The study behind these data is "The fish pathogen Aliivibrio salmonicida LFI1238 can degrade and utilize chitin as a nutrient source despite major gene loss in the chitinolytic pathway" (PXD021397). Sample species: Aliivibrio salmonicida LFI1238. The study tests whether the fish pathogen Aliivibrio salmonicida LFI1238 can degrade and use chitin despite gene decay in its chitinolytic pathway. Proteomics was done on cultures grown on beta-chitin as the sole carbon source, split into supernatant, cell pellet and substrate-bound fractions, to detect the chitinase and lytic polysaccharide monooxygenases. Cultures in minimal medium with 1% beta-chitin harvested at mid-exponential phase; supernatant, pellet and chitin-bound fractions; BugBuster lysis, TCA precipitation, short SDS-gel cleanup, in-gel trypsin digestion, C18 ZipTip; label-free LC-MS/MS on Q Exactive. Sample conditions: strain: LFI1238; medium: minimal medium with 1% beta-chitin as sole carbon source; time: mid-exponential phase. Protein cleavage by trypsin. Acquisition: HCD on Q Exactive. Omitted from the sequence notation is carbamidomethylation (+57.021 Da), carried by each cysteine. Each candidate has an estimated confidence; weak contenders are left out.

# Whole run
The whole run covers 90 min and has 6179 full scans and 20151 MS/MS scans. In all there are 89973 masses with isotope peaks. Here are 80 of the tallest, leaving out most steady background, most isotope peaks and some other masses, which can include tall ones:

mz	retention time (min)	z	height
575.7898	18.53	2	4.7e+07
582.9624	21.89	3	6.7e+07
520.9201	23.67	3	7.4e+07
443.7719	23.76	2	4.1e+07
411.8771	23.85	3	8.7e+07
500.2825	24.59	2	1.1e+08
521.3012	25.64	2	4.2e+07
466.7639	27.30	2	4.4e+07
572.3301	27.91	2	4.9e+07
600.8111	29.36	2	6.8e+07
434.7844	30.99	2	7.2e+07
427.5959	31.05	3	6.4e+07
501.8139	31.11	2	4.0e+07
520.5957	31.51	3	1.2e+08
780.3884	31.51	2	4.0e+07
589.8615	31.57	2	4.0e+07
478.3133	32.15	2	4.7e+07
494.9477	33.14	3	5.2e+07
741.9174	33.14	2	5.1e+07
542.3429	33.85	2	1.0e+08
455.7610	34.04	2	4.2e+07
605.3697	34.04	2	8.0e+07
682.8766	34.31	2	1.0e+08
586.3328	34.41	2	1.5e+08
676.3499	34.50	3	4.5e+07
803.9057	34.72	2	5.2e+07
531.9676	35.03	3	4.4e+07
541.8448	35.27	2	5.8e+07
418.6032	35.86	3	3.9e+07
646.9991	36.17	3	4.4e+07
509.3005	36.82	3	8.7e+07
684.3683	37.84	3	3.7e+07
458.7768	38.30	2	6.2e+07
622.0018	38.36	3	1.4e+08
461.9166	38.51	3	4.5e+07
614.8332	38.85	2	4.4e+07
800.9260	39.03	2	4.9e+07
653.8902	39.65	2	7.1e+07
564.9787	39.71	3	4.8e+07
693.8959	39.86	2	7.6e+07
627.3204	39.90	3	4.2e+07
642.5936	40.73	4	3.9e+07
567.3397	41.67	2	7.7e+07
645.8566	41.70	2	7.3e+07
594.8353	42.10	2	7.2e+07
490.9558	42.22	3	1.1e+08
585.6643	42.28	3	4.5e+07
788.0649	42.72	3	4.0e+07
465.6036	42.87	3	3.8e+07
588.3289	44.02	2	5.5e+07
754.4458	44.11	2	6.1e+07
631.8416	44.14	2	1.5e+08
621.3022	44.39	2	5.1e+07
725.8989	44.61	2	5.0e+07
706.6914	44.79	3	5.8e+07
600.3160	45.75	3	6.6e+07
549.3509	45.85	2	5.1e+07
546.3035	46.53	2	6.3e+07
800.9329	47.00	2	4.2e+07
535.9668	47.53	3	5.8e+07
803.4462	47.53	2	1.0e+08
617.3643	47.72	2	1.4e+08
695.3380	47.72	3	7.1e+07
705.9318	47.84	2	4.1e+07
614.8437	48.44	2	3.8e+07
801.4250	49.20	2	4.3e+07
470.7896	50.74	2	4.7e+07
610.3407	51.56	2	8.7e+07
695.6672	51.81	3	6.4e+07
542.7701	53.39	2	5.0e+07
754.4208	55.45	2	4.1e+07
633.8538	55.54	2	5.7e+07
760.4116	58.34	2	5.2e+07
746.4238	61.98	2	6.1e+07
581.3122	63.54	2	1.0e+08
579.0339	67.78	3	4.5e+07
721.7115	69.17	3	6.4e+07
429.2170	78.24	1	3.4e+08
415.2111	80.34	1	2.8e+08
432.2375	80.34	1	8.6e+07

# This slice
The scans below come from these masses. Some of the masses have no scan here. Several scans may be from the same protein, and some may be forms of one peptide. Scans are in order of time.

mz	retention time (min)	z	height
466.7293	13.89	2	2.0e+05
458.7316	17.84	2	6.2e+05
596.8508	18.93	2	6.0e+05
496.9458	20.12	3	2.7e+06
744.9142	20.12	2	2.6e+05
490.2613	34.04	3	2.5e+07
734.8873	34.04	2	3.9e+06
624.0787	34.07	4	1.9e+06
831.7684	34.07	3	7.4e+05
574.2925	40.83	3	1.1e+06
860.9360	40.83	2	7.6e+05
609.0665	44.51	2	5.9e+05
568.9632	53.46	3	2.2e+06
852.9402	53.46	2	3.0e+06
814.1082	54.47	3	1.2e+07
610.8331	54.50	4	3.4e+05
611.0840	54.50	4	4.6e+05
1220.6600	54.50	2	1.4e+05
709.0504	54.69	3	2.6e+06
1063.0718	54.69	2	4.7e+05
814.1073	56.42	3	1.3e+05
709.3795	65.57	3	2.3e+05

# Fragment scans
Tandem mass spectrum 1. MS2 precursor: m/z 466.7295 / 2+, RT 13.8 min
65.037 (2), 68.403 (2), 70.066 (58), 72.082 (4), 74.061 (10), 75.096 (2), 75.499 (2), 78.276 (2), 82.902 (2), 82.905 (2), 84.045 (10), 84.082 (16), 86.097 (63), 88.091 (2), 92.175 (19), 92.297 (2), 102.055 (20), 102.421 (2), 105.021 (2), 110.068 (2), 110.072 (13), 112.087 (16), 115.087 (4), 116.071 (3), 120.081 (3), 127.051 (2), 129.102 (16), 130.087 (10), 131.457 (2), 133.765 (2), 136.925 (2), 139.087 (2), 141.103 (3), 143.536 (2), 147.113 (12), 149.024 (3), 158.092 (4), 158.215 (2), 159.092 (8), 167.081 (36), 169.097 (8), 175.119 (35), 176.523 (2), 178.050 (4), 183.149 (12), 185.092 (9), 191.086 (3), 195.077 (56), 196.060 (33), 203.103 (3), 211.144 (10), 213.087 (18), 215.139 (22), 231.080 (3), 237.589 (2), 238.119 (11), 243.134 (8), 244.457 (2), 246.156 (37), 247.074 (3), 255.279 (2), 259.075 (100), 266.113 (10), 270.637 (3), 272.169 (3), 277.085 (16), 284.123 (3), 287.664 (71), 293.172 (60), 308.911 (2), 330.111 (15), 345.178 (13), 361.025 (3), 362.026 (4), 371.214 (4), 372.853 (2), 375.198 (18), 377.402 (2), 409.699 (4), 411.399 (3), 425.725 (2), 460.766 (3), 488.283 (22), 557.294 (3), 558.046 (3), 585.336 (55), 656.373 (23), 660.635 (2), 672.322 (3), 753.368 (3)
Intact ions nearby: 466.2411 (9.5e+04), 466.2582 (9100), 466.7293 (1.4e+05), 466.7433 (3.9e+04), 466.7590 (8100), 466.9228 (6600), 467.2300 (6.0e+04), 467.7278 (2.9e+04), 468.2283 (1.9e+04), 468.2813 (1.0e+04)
Shortlist:
  EM[+15.9949]APLEAR (confident)
Peak annotations: b2-H2O at 259.075; imm. L/I at 86.097; y5(2+) at 293.172; imm. P at 70.066; y5 at 585.336; y2 at 246.156; y1 at 175.119; y6 at 656.373; internal LE-CO at 215.139; y4 at 488.283; a1 at 102.055; b2-CH4SO at 213.087; y3 at 375.198; b2 at 277.085; imm. R-NH3 at 112.087; b3-H2O at 330.111; internal PL-CO at 183.149; imm. E-H2O at 84.045; internal PL at 211.144; internal AP at 169.097; internal LE at 243.134; y1-NH3 at 158.092; b3-CH4SO at 284.123; internal AP-CO at 141.103

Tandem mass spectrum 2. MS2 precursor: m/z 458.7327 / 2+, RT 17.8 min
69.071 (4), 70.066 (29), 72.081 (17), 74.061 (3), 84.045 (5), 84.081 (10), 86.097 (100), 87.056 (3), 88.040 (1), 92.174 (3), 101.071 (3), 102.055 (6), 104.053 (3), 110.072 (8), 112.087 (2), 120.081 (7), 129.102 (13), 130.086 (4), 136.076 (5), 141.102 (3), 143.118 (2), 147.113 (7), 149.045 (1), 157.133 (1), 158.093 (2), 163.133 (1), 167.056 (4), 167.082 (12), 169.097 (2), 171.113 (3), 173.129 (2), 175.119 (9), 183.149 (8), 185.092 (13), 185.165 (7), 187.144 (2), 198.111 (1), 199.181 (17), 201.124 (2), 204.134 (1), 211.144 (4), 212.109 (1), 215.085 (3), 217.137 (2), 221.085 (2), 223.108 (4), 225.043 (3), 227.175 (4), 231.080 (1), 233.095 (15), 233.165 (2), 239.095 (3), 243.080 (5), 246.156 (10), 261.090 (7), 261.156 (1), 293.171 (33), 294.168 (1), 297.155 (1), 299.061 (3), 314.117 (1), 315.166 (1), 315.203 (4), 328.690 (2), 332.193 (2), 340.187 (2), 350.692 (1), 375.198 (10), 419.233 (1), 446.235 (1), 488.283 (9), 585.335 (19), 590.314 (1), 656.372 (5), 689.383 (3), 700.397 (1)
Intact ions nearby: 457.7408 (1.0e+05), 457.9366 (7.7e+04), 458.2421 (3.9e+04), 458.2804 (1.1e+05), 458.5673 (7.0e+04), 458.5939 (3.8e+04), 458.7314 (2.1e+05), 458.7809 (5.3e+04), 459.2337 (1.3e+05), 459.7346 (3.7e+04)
Compared with scan 1, the neutral mass is about 15.99 Da lighter. Recurring here: scan 1's y1, y2, y3, y4, y5, y5(2+) and y6. Moved by the same mass: that scan's b2 to 261.090.
Shortlist:
  EMAPLEAR (confident)
Peak annotations: imm. L/I at 86.097; y5(2+) at 293.171; imm. P at 70.066; y5 at 585.335; a2 at 233.095; y2 at 246.156; y3 at 375.198; y1 at 175.119; y4 at 488.283; internal PL-CO at 183.149; b2 at 261.090; a1 at 102.055; b2-H2O at 243.080; y6 at 656.372; imm. E-H2O at 84.045; internal PL at 211.144; internal AP-CO at 141.102; imm. M at 104.053; internal PLE at 340.187; internal AP at 169.097; imm. R-NH3 at 112.087; y6(2+) at 328.690; y1-NH3 at 158.093; b3-H2O at 314.117

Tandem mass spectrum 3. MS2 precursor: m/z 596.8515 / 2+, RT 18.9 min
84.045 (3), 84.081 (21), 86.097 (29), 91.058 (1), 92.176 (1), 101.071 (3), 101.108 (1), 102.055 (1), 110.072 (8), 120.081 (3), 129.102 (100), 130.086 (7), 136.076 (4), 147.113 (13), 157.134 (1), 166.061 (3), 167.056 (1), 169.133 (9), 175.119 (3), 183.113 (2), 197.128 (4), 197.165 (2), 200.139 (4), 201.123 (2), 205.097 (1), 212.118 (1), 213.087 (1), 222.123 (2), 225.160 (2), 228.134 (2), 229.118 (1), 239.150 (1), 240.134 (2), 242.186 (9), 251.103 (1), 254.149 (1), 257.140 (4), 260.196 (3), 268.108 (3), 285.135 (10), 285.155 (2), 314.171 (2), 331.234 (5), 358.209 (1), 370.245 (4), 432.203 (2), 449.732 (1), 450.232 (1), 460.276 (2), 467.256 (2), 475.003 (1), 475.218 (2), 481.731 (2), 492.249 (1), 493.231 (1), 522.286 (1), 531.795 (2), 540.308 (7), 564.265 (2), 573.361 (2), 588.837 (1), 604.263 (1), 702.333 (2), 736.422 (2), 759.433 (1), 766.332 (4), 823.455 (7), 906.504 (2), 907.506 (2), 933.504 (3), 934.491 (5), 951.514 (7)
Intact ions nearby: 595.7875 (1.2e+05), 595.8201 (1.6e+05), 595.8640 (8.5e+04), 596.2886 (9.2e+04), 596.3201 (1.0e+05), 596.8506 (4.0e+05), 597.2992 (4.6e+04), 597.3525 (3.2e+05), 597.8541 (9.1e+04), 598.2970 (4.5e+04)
Shortlist:
  IKQSYLEAIK (confident)
Peak annotations: y1-H2O at 129.102; imm. L/I at 86.097; imm. K-NH3 at 84.081; y1 at 147.113; b2 at 242.186; y1-NH3 at 130.086; y8 at 951.514; y9(2+) at 540.308; y7 at 823.455; y8-NH3 at 934.491; y3 at 331.234; b3 at 370.245; imm. Y at 136.076; imm. Q at 101.071; imm. E-H2O at 84.045; y2 at 260.196; b8 at 933.504; y4 at 460.276; y5 at 573.361; y9-NH3(2+) at 531.795; b2-NH3 at 225.160; internal LEA at 314.171; b8(2+) at 467.256; y6 at 736.422; imm. K at 101.108; b6-H2O(2+) at 358.209; imm. E at 102.055; internal SYLE at 493.231; internal QSYL at 492.249

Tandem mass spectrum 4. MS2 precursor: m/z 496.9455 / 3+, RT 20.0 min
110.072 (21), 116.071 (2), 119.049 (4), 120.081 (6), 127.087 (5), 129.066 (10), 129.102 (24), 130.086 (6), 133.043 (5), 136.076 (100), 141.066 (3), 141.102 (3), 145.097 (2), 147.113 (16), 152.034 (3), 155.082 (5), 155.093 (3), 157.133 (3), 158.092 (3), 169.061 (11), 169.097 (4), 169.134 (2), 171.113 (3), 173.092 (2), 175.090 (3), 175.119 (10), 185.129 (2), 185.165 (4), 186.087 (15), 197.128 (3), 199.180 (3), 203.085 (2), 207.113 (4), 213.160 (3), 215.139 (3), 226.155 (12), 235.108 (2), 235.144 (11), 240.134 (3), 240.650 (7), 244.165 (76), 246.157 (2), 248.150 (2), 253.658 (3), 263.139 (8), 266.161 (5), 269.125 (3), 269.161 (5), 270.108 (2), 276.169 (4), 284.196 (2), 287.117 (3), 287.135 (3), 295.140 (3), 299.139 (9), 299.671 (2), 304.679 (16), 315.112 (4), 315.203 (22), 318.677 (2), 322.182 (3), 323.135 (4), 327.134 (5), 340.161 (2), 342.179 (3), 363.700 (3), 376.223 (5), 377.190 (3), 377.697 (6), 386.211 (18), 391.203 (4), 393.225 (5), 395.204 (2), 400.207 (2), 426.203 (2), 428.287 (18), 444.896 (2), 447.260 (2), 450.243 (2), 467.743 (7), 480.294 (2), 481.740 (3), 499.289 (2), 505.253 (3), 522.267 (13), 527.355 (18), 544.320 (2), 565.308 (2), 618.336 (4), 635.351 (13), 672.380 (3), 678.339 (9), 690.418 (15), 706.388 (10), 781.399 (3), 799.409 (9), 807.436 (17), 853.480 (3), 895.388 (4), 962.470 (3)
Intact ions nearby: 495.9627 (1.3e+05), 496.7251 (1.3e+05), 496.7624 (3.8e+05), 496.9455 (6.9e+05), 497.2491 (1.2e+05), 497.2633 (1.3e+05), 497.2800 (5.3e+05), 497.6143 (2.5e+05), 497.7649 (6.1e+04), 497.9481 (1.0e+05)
Shortlist:
  HKEIGAYYVLAPK (confident)
Peak annotations: imm. Y at 136.076; y2 at 244.165; y1-H2O at 129.102; y3 at 315.203; imm. H at 110.072; y4 at 428.287; y5 at 527.355; y1 at 147.113; y6 at 690.418; b9-H2O(2+) at 522.267; y2-H2O at 226.155; internal YV-CO at 235.144; internal GA at 129.066; b7 at 799.409; internal YY-CO at 299.139; internal YV at 263.139; y1-NH3 at 130.086; b2 at 266.161; internal YVL at 376.223; internal YY at 327.134; b7-H2O(2+) at 391.203; internal AY-CO at 207.113; internal VL-CO at 185.165; b6-H2O at 618.336; internal AP at 169.097; internal VL at 213.160; internal AP-CO at 141.102; b8(2+) at 481.740; b7-H2O at 781.399; b3-H2O at 377.190; internal IG at 171.113; b8 at 962.470; internal LA-CO at 157.133; y7 at 853.480; b7(2+) at 400.207; b6(2+) at 318.677; internal LA at 185.129; b2-H2O at 248.150; b5 at 565.308; b3 at 395.204; internal AY at 235.108; internal YVLA at 447.260; internal YYV at 426.203; internal VLA at 284.196

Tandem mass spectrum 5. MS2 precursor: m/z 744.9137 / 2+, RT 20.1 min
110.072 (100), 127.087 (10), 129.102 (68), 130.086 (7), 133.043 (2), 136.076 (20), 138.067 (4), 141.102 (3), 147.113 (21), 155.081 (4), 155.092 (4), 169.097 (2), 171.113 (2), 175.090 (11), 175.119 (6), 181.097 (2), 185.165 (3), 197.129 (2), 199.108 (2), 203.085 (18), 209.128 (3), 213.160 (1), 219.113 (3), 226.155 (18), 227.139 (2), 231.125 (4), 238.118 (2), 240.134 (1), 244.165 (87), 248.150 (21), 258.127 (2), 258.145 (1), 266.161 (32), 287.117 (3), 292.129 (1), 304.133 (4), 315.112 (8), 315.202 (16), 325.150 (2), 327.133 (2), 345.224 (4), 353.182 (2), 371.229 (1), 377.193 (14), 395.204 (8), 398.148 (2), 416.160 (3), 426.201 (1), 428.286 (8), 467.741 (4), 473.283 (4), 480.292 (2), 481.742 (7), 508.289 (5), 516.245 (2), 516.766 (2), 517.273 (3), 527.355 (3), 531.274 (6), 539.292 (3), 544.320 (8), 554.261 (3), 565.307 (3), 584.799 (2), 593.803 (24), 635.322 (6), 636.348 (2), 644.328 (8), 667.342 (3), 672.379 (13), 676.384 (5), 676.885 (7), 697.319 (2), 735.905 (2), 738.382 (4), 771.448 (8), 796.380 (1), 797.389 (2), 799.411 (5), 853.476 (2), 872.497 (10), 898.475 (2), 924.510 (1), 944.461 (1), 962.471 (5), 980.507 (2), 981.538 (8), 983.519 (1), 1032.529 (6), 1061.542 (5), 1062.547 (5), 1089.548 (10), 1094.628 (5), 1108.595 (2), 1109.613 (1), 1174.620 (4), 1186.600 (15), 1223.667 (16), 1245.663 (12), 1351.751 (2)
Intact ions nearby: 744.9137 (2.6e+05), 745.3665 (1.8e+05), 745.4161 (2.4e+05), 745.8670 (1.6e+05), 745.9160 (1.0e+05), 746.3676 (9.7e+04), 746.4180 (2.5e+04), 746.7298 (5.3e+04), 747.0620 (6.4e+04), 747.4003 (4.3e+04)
Same neutral mass as scan 4, at another charge and at about the same time. Recurring here: scan 4's b8, b8(2+), y1, y2, y3, y4, y5 and y7.
Shortlist:
  HKEIGAYYVLAPK (confident)
Peak annotations: imm. H at 110.072; y2 at 244.165; y1-H2O at 129.102; b2 at 266.161; b2-H2O at 248.150; y1 at 147.113; imm. Y at 136.076; y2-H2O at 226.155; y3 at 315.202; y11 at 1223.667; b3-H2O at 377.193; b11 at 1245.663; b3 at 395.204; y4 at 428.286; y9 at 981.538; b8(2+) at 481.742; y12(2+) iso1 at 676.885; y1-NH3 at 130.086; b9(2+) at 531.274; b9 iso1 at 1062.547; y10 at 1094.628; b8 at 962.471; b4 at 508.289; b9 at 1061.542; y12(2+) at 676.384; b7 at 799.411; b10 at 1174.620; internal VL-CO at 185.165; internal AP-CO at 141.102; b5 at 565.307; y5 at 527.355; internal IG at 171.113; precursor-H2O(2+) at 735.905; a4 at 480.292; y2-NH3 at 227.139; y12 at 1351.751; y7 at 853.476; internal YY at 327.133; internal AP at 169.097; b6 at 636.348; internal KEI at 371.229; internal KE-H2O at 240.134; internal VL at 213.160; internal GAY at 292.129; b8-H2O at 944.461; internal KE at 258.145; y8 at 924.510; internal YYV at 426.201
Likely interfering peptide: AMTPGCTVQAQGLR, charge 2, m/z 745.37; its peaks: y1 at 175.119; b2 at 203.085; b3 at 304.133; y3 at 345.224; y4 at 473.283; y5 at 544.320; y6 at 672.379; y7 at 771.448; y8 at 872.497; y9 at 1032.529; y10 at 1089.548; y11 at 1186.600

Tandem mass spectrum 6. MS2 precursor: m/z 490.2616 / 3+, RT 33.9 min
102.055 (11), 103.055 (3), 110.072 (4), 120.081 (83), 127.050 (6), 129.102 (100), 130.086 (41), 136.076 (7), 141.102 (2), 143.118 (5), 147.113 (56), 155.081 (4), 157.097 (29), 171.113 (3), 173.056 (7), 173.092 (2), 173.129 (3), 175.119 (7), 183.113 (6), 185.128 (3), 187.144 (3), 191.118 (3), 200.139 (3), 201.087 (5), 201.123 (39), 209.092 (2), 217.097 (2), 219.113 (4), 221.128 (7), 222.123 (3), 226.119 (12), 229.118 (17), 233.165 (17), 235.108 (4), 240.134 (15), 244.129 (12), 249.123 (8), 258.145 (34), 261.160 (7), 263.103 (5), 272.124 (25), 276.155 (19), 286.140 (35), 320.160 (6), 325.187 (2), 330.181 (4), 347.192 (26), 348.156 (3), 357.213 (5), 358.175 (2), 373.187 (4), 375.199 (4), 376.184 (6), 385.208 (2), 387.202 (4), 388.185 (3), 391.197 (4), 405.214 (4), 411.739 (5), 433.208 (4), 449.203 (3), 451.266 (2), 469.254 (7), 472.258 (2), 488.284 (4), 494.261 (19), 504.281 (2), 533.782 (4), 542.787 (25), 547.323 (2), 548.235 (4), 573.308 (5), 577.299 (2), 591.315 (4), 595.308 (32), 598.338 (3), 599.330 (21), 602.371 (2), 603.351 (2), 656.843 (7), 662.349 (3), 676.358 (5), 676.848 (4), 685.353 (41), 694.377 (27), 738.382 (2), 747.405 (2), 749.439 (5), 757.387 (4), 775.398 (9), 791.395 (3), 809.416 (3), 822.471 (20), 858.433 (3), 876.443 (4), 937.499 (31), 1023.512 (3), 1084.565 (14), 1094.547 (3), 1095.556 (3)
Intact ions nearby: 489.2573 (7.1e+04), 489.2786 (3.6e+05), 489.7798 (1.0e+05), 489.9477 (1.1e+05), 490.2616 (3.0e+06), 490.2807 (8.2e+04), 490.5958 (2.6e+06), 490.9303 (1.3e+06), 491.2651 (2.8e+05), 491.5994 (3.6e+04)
Shortlist:
  VGDLFDKVTFAEK (confident)
Peak annotations: a2 at 129.102; imm. F at 120.081; y1 at 147.113; y1-NH3 at 130.086; y12(2+) at 685.353; internal VT at 201.123; internal GDL at 286.140; y2-H2O at 258.145; y5 at 595.308; y8 at 937.499; b2 at 157.097; y6 at 694.377; y3 at 347.192; b3 at 272.124; y9(2+) at 542.787; y10(2+) at 599.330; y7 at 822.471; y2 at 276.155; y4 at 494.261; internal DL at 229.118; internal LF-CO at 233.165; y9 at 1084.565; a3 at 244.129; imm. E at 102.055; b7 at 775.398; internal TF at 249.123; y11(2+) at 656.843; internal TF-CO at 221.128; y8(2+) at 469.254; internal LF at 261.160; internal GD at 173.056; internal VT-H2O at 183.113; internal DLF at 376.184; internal TFA at 320.160; internal FD at 263.103; internal AE at 201.087; y7(2+) at 411.739; a4 at 357.213; internal FA at 219.113; b7-H2O at 757.387; internal FD-CO at 235.108; y9-H2O(2+) at 533.782; internal FDK at 391.197; internal GDLF at 433.208; internal TFAE at 449.203; internal FA-CO at 191.118; internal VT-CO at 173.129; internal FAE at 348.156; internal AE-CO at 173.092; y5-H2O at 577.299; a7 at 747.405; b4 at 385.208; internal LFDK at 504.281

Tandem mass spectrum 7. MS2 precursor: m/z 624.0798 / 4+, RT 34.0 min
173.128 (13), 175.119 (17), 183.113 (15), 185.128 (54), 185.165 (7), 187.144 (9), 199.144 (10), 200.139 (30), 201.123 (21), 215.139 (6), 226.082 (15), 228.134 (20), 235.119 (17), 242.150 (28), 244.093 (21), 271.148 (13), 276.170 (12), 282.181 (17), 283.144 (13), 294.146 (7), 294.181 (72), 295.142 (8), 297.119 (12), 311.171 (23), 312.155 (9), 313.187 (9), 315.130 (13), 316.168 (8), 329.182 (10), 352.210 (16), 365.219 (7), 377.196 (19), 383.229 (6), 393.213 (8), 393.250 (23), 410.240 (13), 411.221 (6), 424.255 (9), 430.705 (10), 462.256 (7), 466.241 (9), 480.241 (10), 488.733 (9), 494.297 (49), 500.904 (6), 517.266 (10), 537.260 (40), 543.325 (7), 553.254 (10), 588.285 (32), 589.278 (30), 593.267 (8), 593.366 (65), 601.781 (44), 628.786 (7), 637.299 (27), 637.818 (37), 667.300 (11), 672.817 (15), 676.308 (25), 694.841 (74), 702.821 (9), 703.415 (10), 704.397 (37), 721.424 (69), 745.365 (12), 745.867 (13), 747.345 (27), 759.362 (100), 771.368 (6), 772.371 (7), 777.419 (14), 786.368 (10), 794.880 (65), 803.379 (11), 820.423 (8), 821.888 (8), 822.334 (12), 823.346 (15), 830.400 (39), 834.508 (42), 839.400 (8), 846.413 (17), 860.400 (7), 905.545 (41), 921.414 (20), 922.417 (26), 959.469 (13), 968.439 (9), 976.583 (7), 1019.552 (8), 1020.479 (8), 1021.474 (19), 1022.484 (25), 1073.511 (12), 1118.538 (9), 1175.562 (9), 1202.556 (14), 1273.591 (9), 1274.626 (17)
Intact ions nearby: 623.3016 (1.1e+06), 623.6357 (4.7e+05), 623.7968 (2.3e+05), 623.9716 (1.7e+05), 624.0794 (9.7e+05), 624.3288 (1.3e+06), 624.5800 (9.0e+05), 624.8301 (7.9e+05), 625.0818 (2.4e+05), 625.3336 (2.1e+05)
Shortlist:
  IAMPHARPEDGVNEAALQVTVFK (confident)
Peak annotations: b14(2+) at 759.362; b13(2+) at 694.841; y2 at 294.181; y6 at 721.424; y5 at 593.366; b15(2+) at 794.880; b2 at 185.128; y4 at 494.297; y7 at 834.508; y8 at 905.545; b16(2+) at 830.400; b12(2+) at 637.818; y6-NH3 at 704.397; b11(2+) at 588.285; internal QV-CO at 200.139; internal LQ at 242.150; y3 at 393.250; internal QVT-H2O at 311.171; internal VT at 201.123; internal NE at 244.093; internal QV at 228.134; b12 at 1274.626; internal PH at 235.119; y6-H2O(2+) at 352.210; internal VT-H2O at 183.113; internal NE-H2O at 226.082; b7 at 777.419; internal VT-CO at 173.128; internal NEA at 315.130; y2-H2O at 276.170; internal NEA-H2O at 297.119; internal QVT at 329.182; y6-H2O at 703.415; b15-NH3(2+) at 786.368; b10 at 1118.538; b11 at 1175.562; internal ALQ at 313.187; b16-NH3(2+) at 821.888; b3 at 316.168; y9 at 976.583; internal PHAR at 462.256
Likely interfering peptide: KGEMNFDVVVASPDAMR, charge 3, m/z 622.63; its peaks: y1 at 175.119; y3 at 377.196; y5 at 589.278; y6 at 676.308; y7 at 747.345; y8 at 846.413; b8 at 921.414; b9 at 1020.479

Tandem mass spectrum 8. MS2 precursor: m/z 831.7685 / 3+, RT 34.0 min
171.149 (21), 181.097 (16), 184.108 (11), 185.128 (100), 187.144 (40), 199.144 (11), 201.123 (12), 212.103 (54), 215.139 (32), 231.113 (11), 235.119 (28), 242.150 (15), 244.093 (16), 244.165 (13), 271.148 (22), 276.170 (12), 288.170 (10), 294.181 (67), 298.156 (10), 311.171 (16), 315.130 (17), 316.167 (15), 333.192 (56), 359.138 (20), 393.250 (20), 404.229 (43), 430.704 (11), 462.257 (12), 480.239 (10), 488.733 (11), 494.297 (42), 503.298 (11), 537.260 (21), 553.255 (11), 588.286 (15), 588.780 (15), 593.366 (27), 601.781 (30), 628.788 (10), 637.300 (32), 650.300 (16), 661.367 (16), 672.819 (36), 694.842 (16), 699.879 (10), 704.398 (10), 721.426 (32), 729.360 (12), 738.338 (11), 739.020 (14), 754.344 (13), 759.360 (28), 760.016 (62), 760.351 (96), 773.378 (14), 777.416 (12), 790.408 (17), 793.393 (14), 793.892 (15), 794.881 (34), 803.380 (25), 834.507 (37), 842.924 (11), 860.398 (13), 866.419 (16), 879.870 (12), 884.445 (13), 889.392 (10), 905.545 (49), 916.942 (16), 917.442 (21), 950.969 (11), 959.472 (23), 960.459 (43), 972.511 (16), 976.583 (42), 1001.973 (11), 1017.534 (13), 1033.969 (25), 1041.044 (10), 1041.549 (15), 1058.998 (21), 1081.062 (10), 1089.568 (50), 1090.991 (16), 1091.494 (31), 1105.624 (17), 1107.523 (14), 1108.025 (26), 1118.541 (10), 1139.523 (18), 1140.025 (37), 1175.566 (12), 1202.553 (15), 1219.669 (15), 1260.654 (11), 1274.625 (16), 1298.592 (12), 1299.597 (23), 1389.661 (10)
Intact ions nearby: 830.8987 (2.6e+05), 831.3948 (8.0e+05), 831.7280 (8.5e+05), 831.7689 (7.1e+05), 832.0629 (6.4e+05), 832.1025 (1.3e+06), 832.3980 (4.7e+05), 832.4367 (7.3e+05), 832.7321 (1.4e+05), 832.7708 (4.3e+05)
The same neutral mass as scan 7, at another charge and at about the same time. Shared peaks include scan 7's y2, y3, y4, y5, y6, y7, y8 and y9.
Shortlist:
  IAMPHARPEDGVNEAALQVTVFK (confident)
Peak annotations: b2 at 185.128; y2 at 294.181; y20(2+) at 1089.568; y8 at 905.545; y9 at 976.583; y4 at 494.297; y7 at 834.507; b15(2+) at 794.881; y6 at 721.426; b14(2+) at 759.360; y5 at 593.366; y3 at 393.250; y10 at 1105.624; internal NEA at 315.130; b12 at 1274.625; y18(2+) at 972.511; b13(2+) at 694.842; b11(2+) at 588.286; b3 at 316.167; y11 at 1219.669; y19(2+) iso1 at 1041.549; b11 at 1175.566; b7 at 777.416; y2-H2O at 276.170; internal PHAR at 462.257; b18(2+) at 950.969; b10 at 1118.541; y6-NH3 at 704.398; y20-NH3(2+) at 1081.062; a3 at 288.170; b3-H2O at 298.156; y19(2+) at 1041.044
Likely interfering peptide: LTPNM[+15.9949]STWRPCDQVESAVAWK, charge 3, m/z 831.39; its peaks: b2 at 215.139; y2 at 333.192; y3 at 404.229; y4 at 503.298; y6 at 661.367; y7 at 790.408; y9 at 1017.534

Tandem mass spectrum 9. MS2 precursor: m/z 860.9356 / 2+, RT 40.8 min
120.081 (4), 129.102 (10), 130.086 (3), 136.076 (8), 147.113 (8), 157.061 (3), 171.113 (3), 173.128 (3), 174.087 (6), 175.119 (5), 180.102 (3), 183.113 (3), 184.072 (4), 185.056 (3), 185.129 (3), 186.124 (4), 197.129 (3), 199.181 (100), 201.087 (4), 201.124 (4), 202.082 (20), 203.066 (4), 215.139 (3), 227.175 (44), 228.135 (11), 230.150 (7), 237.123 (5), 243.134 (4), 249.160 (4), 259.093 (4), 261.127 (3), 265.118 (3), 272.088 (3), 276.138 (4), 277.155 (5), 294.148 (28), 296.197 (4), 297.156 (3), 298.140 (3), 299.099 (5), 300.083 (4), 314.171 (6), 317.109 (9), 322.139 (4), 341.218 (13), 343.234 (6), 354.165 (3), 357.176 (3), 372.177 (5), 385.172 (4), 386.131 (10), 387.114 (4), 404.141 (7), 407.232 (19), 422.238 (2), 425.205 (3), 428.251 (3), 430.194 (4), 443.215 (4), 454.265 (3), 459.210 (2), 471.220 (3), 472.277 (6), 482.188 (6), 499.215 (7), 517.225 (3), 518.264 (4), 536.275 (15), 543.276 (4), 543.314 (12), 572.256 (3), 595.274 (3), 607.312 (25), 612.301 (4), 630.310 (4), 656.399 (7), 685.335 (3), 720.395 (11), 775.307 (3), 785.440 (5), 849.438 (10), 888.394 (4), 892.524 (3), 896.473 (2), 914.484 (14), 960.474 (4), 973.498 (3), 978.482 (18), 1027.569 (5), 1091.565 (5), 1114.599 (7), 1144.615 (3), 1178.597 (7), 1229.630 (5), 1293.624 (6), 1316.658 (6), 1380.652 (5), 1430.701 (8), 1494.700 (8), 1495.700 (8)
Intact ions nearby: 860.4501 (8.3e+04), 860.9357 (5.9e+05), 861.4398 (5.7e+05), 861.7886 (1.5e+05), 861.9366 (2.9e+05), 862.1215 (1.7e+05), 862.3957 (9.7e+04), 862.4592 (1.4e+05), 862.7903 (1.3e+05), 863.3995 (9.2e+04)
Shortlist:
  IINSDSIEEIAEIM[+15.9949]K (confident)
Peak annotations: a2 at 199.181; b2 at 227.175; y2 at 294.148; y5 at 607.312; internal NS at 202.082; y3 at 407.232; y8 at 978.482; y4 at 536.275; y8-CH4SO at 914.484; b3 at 341.218; y5-CH4SO at 543.314; y6 at 720.395; internal IN at 228.135; y1-H2O at 129.102; y7 at 849.438; internal NSD at 317.109; y13-CH4SO at 1430.701; y13 iso1 at 1495.700; y13 at 1494.700; y1 at 147.113; y10-CH4SO at 1114.599; y10 at 1178.597; y2-CH4SO at 230.150; internal NSDS at 404.141; y6-CH4SO at 656.399; y3-CH4SO at 343.234; y4-CH4SO at 472.277; internal NS-CO at 174.087; y11 at 1293.624; y12-CH4SO at 1316.658; internal EIA at 314.171; y12 at 1380.652; y9 at 1091.565; y7-CH4SO at 785.440; internal NSD-H2O at 299.099; y9-CH4SO at 1027.569; internal IEE at 372.177; y11-CH4SO at 1229.630; y4-H2O at 518.264; b6 at 630.310; internal EEIA at 443.215; internal EE at 259.093; internal NS-H2O at 184.072; internal INSD at 430.194; y2-H2O at 276.138; internal AE at 201.087; internal SD at 203.066; y8-H2O at 960.474; internal IE at 243.134; internal SI at 201.124; b5 at 543.276; b6-H2O at 612.301; internal SI-CO at 173.128; y1-NH3 at 130.086; internal SD-H2O at 185.056; internal IE-CO at 215.139; internal SI-H2O at 183.113; internal IM[+15.9949] at 261.127; b4 at 428.251; internal IA at 185.129; internal IEE-H2O at 354.165; internal SIEE at 459.210

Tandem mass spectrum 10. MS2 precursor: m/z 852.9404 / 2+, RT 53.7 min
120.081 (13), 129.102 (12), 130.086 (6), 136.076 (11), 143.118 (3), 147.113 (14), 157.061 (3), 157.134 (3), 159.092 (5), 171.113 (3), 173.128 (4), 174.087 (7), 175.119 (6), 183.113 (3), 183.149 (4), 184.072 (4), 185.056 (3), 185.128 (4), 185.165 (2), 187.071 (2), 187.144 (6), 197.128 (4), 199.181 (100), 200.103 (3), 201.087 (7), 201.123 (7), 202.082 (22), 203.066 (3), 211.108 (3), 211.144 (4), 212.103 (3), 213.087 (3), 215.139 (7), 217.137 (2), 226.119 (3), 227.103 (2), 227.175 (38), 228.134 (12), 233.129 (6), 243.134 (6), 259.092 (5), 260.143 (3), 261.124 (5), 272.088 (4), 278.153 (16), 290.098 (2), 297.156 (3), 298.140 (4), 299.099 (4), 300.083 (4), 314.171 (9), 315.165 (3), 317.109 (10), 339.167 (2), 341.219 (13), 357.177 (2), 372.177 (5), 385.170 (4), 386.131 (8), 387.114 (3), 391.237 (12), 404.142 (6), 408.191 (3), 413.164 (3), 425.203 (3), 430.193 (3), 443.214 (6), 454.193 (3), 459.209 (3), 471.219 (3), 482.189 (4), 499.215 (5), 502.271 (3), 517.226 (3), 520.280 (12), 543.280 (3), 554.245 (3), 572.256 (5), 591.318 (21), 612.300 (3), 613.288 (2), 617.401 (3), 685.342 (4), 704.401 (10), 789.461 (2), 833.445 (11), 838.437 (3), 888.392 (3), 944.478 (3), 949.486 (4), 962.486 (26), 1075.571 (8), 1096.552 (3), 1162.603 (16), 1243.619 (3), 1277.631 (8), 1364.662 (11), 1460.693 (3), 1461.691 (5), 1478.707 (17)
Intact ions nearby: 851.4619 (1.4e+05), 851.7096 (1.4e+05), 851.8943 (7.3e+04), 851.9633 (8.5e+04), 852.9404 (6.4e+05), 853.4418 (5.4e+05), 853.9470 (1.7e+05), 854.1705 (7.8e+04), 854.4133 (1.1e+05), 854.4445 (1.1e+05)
Relative to scan 9, the neutral mass is about 15.99 Da lighter. Recurring here: scan 9's b2, b3, b5 and y1. Moved by the same mass: scan 9's y2 to 278.153, y3 to 391.237, y4 to 520.280, y5 to 591.318, y6 to 704.401.
Shortlist:
  IINSDSIEEIAEIMK (confident)
Peak annotations: a2 at 199.181; b2 at 227.175; y8 at 962.486; internal NS at 202.082; y5 at 591.318; y13 at 1478.707; y2 at 278.153; y10 at 1162.603; y1 at 147.113; b3 at 341.219; internal IN at 228.134; y1-H2O at 129.102; y4 at 520.280; y3 at 391.237; y7 at 833.445; y12 at 1364.662; y6 at 704.401; internal NSD at 317.109; internal EIA at 314.171; y11 at 1277.631; y9 at 1075.571; internal IE-CO at 215.139; internal SI at 201.123; internal NS-CO at 174.087; internal AE at 201.087; internal IE at 243.134; y1-NH3 at 130.086; internal NSDS at 404.142; internal EEIA at 443.214; internal IEE at 372.177; y2-NH3 at 261.124; y13-NH3 at 1461.691; internal EE at 259.092; internal SI-CO at 173.128; internal NS-H2O at 184.072; internal IA at 185.128; internal SDS-H2O at 272.088; internal NSD-H2O at 299.099; b6-H2O at 612.300; b10-H2O at 1096.552; internal INSD at 430.193; internal SD at 203.066; internal INS at 315.165; y8-H2O at 944.478; internal SI-H2O at 183.113; internal SIEE at 459.209; internal SD-H2O at 185.056; b5 at 543.280; y4-H2O at 502.271; y2-H2O at 260.143; y13-H2O at 1460.693; internal IA-CO at 157.134; internal INS-H2O at 297.156; internal SDS at 290.098; b6-NH3 at 613.288

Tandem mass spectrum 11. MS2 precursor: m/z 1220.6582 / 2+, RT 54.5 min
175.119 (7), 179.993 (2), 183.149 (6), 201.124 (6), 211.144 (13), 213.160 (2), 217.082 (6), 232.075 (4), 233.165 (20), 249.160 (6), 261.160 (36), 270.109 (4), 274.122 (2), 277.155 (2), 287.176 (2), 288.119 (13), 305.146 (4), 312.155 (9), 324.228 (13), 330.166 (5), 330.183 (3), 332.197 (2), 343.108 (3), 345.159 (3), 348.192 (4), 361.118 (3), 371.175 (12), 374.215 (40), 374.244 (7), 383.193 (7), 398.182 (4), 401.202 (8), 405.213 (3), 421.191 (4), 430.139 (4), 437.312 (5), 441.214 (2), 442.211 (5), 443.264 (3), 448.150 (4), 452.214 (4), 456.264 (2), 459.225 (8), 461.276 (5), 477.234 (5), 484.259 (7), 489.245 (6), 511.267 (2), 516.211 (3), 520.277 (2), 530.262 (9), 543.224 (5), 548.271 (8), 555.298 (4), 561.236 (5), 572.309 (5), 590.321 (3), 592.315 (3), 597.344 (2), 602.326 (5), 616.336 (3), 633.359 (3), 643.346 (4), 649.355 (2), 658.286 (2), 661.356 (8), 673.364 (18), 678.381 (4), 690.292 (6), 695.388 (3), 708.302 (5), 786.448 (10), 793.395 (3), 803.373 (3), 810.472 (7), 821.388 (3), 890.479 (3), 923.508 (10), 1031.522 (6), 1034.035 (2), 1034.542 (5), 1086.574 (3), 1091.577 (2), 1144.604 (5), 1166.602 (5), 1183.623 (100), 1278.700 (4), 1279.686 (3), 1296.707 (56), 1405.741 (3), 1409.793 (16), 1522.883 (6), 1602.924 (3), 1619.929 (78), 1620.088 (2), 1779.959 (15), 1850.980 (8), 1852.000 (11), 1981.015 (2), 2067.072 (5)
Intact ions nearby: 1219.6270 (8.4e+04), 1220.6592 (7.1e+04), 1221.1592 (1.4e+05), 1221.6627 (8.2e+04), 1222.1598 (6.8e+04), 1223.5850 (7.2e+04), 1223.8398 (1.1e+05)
Shortlist:
  LFISEACPLILPYHIALDQAR (confident)
Peak annotations: y10 at 1183.623; y14 at 1619.929; y11 at 1296.707; y3 at 374.215; b2 at 261.160; a2 at 233.165; y6 at 673.364; y12 at 1409.793; y15 at 1779.959; internal SEA at 288.119; internal PLI at 324.228; internal PL at 211.144; internal CPL at 371.175; y8 at 923.508; y7 at 786.448; internal ISE-H2O at 312.155; y16 at 1850.980; internal ISEA at 401.202; b6 at 661.356; b3 at 374.244; internal CPLI at 484.259; y14(2+) at 810.472; y1 at 175.119; internal PL-CO at 183.149; internal IS at 201.124; y13 at 1522.883; b9 at 1031.522; internal SE at 217.082; y4 at 489.245; b10 at 1144.604; internal FISE at 477.234; y10-NH3 at 1166.602; b4 at 461.276; internal ACPL at 442.211; y5 at 602.326; internal PLIL at 437.312; b5-H2O at 572.309; internal ISE at 330.166; internal PYH at 398.182; internal SEA-H2O at 270.109; internal SEAC at 448.150; internal AC at 232.075; b6-H2O at 643.346; y11-H2O at 1278.700; internal FIS at 348.192; b7 at 821.388; y10(2+) at 592.315; b5 at 590.321; internal FIS-H2O at 330.183; y11-NH3 at 1279.686; y15(2+) at 890.479; internal EAC at 361.118; y9 at 1086.574; a7 at 793.395; b4-H2O at 443.264; b7-H2O at 803.373; internal PYHIAL at 695.388; internal EAC-H2O at 343.108; a6 at 633.359; internal LPYH at 511.267

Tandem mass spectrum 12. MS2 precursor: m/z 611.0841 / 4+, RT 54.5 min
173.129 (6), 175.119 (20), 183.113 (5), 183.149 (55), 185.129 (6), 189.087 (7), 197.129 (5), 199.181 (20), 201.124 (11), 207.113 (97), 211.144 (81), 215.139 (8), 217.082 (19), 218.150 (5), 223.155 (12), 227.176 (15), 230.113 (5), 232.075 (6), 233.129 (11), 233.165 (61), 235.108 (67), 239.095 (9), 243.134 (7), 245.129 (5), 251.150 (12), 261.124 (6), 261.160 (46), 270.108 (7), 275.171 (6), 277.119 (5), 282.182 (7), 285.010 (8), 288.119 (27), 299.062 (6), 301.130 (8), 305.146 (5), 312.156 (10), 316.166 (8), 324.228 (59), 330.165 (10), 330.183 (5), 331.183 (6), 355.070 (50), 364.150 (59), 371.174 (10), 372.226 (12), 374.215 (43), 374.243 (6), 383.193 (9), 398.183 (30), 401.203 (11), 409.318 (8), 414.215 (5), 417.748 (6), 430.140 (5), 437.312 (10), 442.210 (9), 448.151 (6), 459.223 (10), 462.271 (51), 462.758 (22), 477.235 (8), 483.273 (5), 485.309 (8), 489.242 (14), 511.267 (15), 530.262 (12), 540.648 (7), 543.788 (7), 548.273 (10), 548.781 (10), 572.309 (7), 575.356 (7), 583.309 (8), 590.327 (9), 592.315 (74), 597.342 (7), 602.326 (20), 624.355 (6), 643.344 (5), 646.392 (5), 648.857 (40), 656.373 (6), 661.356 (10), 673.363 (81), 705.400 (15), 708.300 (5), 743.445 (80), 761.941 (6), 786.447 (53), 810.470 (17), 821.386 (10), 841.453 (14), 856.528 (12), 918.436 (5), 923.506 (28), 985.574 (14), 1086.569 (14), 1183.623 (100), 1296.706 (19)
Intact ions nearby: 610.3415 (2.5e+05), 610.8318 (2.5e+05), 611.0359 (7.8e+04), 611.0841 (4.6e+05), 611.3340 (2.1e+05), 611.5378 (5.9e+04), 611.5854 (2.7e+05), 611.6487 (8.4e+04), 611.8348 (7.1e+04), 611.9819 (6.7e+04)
Shortlist:
  LFISEACPLILPYHIALDQAR with an M+1 precursor (confident)
Peak annotations: y10 at 1183.623; y6 at 673.363; y10(2+) at 592.315; a2 at 233.165; internal PLI at 324.228; y7 at 786.447; b2 at 261.160; y3 at 374.215; y11(2+) at 648.857; internal PYH at 398.183; y8 at 923.506; internal SEA at 288.119; y5 at 602.326; y1 at 175.119; y11 at 1296.706; y14(2+) at 810.470; y12(2+) at 705.400; internal LPYH at 511.267; y9 at 1086.569; y4 at 489.242; internal ISEA at 401.203; internal ISE-H2O at 312.156; internal PLIL at 437.312; b7 at 821.386; b6 at 661.356; internal ISE at 330.165; internal CPL at 371.174; internal ACPL at 442.210; y10-H2O(2+) at 583.309; internal FISE at 477.235; y9(2+) at 543.788; b5-H2O at 572.309; internal SEA-H2O at 270.108; y14(3+) at 540.648; internal SEAC at 448.151; y13(2+) at 761.941; b3 at 374.243; internal YHI at 414.215; b6-H2O at 643.344; b8 at 918.436

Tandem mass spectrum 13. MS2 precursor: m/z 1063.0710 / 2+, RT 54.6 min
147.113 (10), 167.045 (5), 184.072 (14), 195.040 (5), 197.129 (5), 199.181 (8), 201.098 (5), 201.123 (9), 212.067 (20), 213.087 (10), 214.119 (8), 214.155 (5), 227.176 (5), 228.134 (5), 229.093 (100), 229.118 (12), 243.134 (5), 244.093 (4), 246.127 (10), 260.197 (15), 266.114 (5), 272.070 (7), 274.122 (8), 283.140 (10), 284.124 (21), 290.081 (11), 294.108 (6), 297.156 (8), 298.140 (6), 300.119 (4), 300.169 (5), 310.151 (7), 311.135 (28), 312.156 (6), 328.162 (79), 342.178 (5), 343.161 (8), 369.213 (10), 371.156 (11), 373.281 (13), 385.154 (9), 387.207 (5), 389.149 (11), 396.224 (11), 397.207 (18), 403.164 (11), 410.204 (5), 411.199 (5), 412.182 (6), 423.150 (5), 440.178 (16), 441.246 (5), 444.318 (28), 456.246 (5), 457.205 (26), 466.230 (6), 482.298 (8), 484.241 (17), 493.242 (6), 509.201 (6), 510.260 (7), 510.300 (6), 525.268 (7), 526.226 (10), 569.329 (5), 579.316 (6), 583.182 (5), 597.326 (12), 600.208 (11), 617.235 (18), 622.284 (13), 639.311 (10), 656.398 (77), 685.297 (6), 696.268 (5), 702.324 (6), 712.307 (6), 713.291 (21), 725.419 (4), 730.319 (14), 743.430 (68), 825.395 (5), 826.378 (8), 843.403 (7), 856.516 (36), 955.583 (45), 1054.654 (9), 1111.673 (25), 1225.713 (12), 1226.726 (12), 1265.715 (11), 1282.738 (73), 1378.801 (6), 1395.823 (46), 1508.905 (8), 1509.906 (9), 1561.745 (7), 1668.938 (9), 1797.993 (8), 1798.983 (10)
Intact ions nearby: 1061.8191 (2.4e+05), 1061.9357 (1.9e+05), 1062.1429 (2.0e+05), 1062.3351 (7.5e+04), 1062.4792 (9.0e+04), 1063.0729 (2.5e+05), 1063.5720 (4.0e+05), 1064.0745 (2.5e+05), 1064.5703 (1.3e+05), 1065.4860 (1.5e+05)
Shortlist:
  NNVECIIGNGVVLSPDALLK (confident)
Peak annotations: b2 at 229.093; b3 at 328.162; y6 at 656.398; y13 at 1282.738; y7 at 743.430; y14 at 1395.823; y9 at 955.583; y8 at 856.516; b3-NH3 at 311.135; y4 at 444.318; b4 at 457.205; y11 at 1111.673; internal PDA at 284.124; b6-NH3 at 713.291; b2-NH3 at 212.067; b5 at 617.235; internal PDAL at 397.207; b4-NH3 at 440.178; y2 at 260.197; b6 at 730.319; y3 at 373.281; internal VE at 229.118; y12 iso1 at 1226.726; y12 at 1225.713; internal EC at 290.081; internal ECI at 403.164; y13-NH3 at 1265.715; b5-NH3 at 600.208; internal SPDA at 371.156; internal VEC at 389.149; internal CI-CO at 246.127; internal PD at 213.087; y1 at 147.113; y17 iso1 at 1798.983; internal ECI-H2O at 385.154; y16 at 1668.938; internal LS at 201.123; y10 at 1054.654; y15 iso1 at 1509.906; y15 at 1508.905; internal NVE at 343.161; y17 at 1797.993; internal CI at 274.122; b7-NH3 at 826.378; internal NV at 214.119; internal II-CO at 199.181; b3-H2O at 310.151; b7 at 843.403; internal EC-H2O at 272.070; a6 at 702.324; b6-H2O at 712.307; y14-NH3 at 1378.801; internal II at 227.176; a3 at 300.169; a2 at 201.098; internal CII at 387.207; internal IGNG at 342.178; b7-H2O at 825.395; internal SPD at 300.119; y7-H2O at 725.419

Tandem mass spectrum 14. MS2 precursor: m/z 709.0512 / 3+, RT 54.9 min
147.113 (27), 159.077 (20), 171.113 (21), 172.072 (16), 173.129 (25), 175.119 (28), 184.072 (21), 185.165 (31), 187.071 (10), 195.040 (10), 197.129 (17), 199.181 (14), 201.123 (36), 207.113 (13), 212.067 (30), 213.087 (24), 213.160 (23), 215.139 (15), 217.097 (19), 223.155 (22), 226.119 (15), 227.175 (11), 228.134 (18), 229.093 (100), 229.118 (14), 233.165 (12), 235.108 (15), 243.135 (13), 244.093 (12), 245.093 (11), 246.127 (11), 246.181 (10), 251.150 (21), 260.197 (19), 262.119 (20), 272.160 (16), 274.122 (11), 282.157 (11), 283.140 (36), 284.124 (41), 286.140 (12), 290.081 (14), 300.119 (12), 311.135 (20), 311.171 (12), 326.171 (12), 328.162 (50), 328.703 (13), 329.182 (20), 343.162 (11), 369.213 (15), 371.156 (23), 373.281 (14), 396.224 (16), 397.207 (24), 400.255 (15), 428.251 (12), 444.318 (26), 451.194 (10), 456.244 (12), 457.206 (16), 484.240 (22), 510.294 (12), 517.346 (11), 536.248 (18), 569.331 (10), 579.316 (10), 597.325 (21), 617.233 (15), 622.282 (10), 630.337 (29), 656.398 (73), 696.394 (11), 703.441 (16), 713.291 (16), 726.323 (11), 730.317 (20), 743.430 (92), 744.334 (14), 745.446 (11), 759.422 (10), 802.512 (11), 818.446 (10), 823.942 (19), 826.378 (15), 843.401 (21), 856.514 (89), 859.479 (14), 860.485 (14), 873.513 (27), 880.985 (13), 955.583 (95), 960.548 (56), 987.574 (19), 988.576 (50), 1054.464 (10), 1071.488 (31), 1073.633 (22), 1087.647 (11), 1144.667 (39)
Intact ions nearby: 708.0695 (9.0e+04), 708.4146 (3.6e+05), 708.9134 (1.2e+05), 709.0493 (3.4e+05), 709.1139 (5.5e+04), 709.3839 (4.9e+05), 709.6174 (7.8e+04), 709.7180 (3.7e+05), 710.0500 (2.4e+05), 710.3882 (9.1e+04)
Same neutral mass as scan 13, in a different charge state and at about the same time. Recurring here: scan 13's y1, y2, y3, y4, y6, y7, y8 and y9.
Shortlist:
  NNVECIIGNGVVLSPDALLK (confident)
Peak annotations: b2 at 229.093; y9 at 955.583; y7 at 743.430; y8 at 856.514; y6 at 656.398; b3 at 328.162; internal PDA at 284.124; b10 at 1071.488; b2-NH3 at 212.067; y1 at 147.113; y4 at 444.318; internal PDAL at 397.207; internal SPDA at 371.156; b7 at 843.401; b3-NH3 at 311.135; b6 at 730.317; y2 at 260.197; b6-NH3 at 713.291; b4 at 457.206; b5 at 617.233; b7-NH3 at 826.378; y3 at 373.281; y6(2+) at 328.703; internal PDALL at 510.294; internal SPD at 300.119; internal NVE at 343.162; b10-NH3 at 1054.464

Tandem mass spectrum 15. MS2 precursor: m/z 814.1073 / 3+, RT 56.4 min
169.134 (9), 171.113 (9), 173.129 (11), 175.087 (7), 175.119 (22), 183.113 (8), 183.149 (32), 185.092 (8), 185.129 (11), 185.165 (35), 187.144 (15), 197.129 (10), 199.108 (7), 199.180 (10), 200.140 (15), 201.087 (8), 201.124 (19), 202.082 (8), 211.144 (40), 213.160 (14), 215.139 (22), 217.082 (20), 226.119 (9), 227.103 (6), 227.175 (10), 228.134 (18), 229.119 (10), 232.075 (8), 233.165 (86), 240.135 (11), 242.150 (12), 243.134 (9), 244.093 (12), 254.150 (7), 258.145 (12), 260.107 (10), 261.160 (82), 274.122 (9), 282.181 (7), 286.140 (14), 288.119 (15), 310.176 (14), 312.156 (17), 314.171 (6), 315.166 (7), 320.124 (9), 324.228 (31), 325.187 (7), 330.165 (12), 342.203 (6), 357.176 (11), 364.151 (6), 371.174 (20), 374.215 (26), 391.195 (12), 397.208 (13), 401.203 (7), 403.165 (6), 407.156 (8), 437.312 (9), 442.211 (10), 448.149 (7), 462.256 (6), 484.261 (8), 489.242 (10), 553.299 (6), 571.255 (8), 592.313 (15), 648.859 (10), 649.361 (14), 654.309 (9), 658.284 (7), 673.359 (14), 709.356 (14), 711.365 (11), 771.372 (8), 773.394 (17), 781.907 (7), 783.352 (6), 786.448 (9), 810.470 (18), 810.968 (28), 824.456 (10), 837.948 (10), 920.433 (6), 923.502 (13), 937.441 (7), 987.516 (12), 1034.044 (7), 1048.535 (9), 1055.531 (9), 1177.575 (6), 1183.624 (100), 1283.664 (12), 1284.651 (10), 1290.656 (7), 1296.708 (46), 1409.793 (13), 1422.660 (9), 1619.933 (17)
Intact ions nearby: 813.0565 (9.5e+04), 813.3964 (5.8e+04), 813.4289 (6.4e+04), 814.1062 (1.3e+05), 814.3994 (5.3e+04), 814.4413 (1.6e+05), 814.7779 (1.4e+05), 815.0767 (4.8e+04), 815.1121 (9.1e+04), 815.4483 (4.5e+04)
Same neutral mass as scan 11, at another charge, but 2 min later. Shared peaks include scan 11's y7, y8, y10, y10(2+), y11, y12, y14 and y14(2+).
Shortlist:
  LFISEACPLILPYHIALDQAR (confident)
Peak annotations: y10 at 1183.624; a2 at 233.165; b2 at 261.160; y11 at 1296.708; internal PLI at 324.228; y14(2+) iso1 at 810.968; y3 at 374.215; y1 at 175.119; internal CPL at 371.174; y14(2+) at 810.470; y14 at 1619.933; internal ISE-H2O at 312.156; internal SEA at 288.119; y10(2+) at 592.313; y6 at 673.359; y11(2+) iso1 at 649.361; y12 at 1409.793; y8 at 923.502; internal ISE at 330.165; internal LDQ at 357.176; internal ACPL at 442.211; y4 at 489.242; y11(2+) at 648.859; internal PLIL at 437.312; y7 at 786.448; internal CPLI at 484.261; internal ISEA at 401.203; internal SEAC at 448.149; b18(2+) at 1034.044; y8(2+) at 462.256

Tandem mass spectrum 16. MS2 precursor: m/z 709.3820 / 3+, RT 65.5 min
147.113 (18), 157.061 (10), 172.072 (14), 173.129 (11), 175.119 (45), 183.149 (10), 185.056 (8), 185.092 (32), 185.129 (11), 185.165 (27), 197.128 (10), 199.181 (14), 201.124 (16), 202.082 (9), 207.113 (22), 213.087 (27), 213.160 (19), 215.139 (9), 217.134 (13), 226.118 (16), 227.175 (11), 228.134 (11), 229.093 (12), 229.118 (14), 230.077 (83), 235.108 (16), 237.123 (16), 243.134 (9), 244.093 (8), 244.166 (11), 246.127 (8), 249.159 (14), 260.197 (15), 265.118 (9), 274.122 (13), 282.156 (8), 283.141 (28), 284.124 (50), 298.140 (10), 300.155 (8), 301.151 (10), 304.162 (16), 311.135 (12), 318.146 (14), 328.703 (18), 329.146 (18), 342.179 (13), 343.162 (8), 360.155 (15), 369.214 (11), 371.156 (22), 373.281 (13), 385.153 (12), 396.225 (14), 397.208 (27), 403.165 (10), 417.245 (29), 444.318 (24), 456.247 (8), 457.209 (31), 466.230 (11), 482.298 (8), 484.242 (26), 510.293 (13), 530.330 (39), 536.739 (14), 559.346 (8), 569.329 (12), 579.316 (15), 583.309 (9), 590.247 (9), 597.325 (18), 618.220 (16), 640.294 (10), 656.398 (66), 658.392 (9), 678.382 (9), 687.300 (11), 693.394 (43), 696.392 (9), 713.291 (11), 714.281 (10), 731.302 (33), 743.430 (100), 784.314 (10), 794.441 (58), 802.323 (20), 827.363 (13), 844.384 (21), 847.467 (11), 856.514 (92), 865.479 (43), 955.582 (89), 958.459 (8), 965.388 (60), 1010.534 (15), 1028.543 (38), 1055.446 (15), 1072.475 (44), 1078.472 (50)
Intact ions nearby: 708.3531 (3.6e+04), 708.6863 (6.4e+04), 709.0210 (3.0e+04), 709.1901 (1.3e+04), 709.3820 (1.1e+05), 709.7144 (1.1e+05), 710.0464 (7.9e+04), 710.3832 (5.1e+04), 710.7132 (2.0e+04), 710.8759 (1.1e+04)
Shortlist:
  N[+0.9840]NVECIIGNGVVLSPDALLK (tentative)
  NN[+0.9840]VECIIGNGVVLSPDALLK (tentative)
Peak annotations (top candidate): y7 at 743.430; y8 at 856.514; y9 at 955.582; b2 at 230.077; y6 at 656.398; internal PDA at 284.124; b10 at 1072.475; b6 at 731.302; internal PDAL at 397.208; y4 at 444.318; internal SPDA at 371.156; b7 at 844.384; y6(2+) at 328.703; b3 at 329.146; y1 at 147.113; b5 at 618.220; y2 at 260.197; b10-NH3 at 1055.446; internal PDALL at 510.293; b7-NH3 at 827.363; y3 at 373.281; internal IGNG at 342.179; internal ECI-H2O at 385.153; internal GNG at 229.093; b3-H2O at 311.135; b6-H2O at 713.291; b6-NH3 at 714.281; internal ECI at 403.165; a3 at 301.151; a2 at 202.082; internal NVE at 343.162; internal DAL at 300.155; y5 at 559.346

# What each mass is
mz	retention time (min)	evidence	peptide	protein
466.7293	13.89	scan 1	EM[+15.9949]APLEAR	purA
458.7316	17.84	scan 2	EMAPLEAR	purA
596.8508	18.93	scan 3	IKQSYLEAIK	Phosphotransferase enzyme II, A component (B6ES93)
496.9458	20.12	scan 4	HKEIGAYYVLAPK	Phosphotransferase enzyme II, A component (B6ES93)
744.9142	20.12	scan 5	HKEIGAYYVLAPK	Phosphotransferase enzyme II, A component (B6ES93)
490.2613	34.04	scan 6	VGDLFDKVTFAEK	purA
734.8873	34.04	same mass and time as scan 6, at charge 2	VGDLFDKVTFAEK	purA
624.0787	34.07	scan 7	IAMPHARPEDGVNEAALQVTVFK	Phosphotransferase enzyme II, A component (B6ES93)
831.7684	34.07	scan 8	IAMPHARPEDGVNEAALQVTVFK	Phosphotransferase enzyme II, A component (B6ES93)
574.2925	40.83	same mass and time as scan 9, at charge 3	IINSDSIEEIAEIM[+15.9949]K	Phosphotransferase enzyme II, A component (B6ES93)
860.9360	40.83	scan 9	IINSDSIEEIAEIM[+15.9949]K	Phosphotransferase enzyme II, A component (B6ES93)
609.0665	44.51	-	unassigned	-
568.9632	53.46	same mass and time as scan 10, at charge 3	IINSDSIEEIAEIMK	Phosphotransferase enzyme II, A component (B6ES93)
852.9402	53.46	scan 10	IINSDSIEEIAEIMK	Phosphotransferase enzyme II, A component (B6ES93)
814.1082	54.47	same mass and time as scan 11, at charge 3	LFISEACPLILPYHIALDQAR	purA
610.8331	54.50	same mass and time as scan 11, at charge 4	LFISEACPLILPYHIALDQAR	purA
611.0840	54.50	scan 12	LFISEACPLILPYHIALDQAR with an M+1 precursor	purA
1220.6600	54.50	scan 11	LFISEACPLILPYHIALDQAR	purA
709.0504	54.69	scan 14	NNVECIIGNGVVLSPDALLK	purA
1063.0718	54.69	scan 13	NNVECIIGNGVVLSPDALLK	purA
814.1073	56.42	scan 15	LFISEACPLILPYHIALDQAR	purA
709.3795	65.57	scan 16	N[+0.9840]NVECIIGNGVVLSPDALLK (site uncertain)	purA

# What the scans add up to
- Scans 1, 2, 6, 11, 12, 13, 14, 15 and 16: 4 peptides of Adenylosuccinate synthetase (purA, B6EMQ2). These scans cover residues 63-90, 98-118 and 149-161 of its 438 residues.
- Scans 3, 4, 5, 7, 8, 9 and 10: 4 peptides of Phosphotransferase enzyme II, A component (VSAL_II0825, B6ES93). These scans cover residues 39-48, 51-86 and 133-147 of its 149 residues.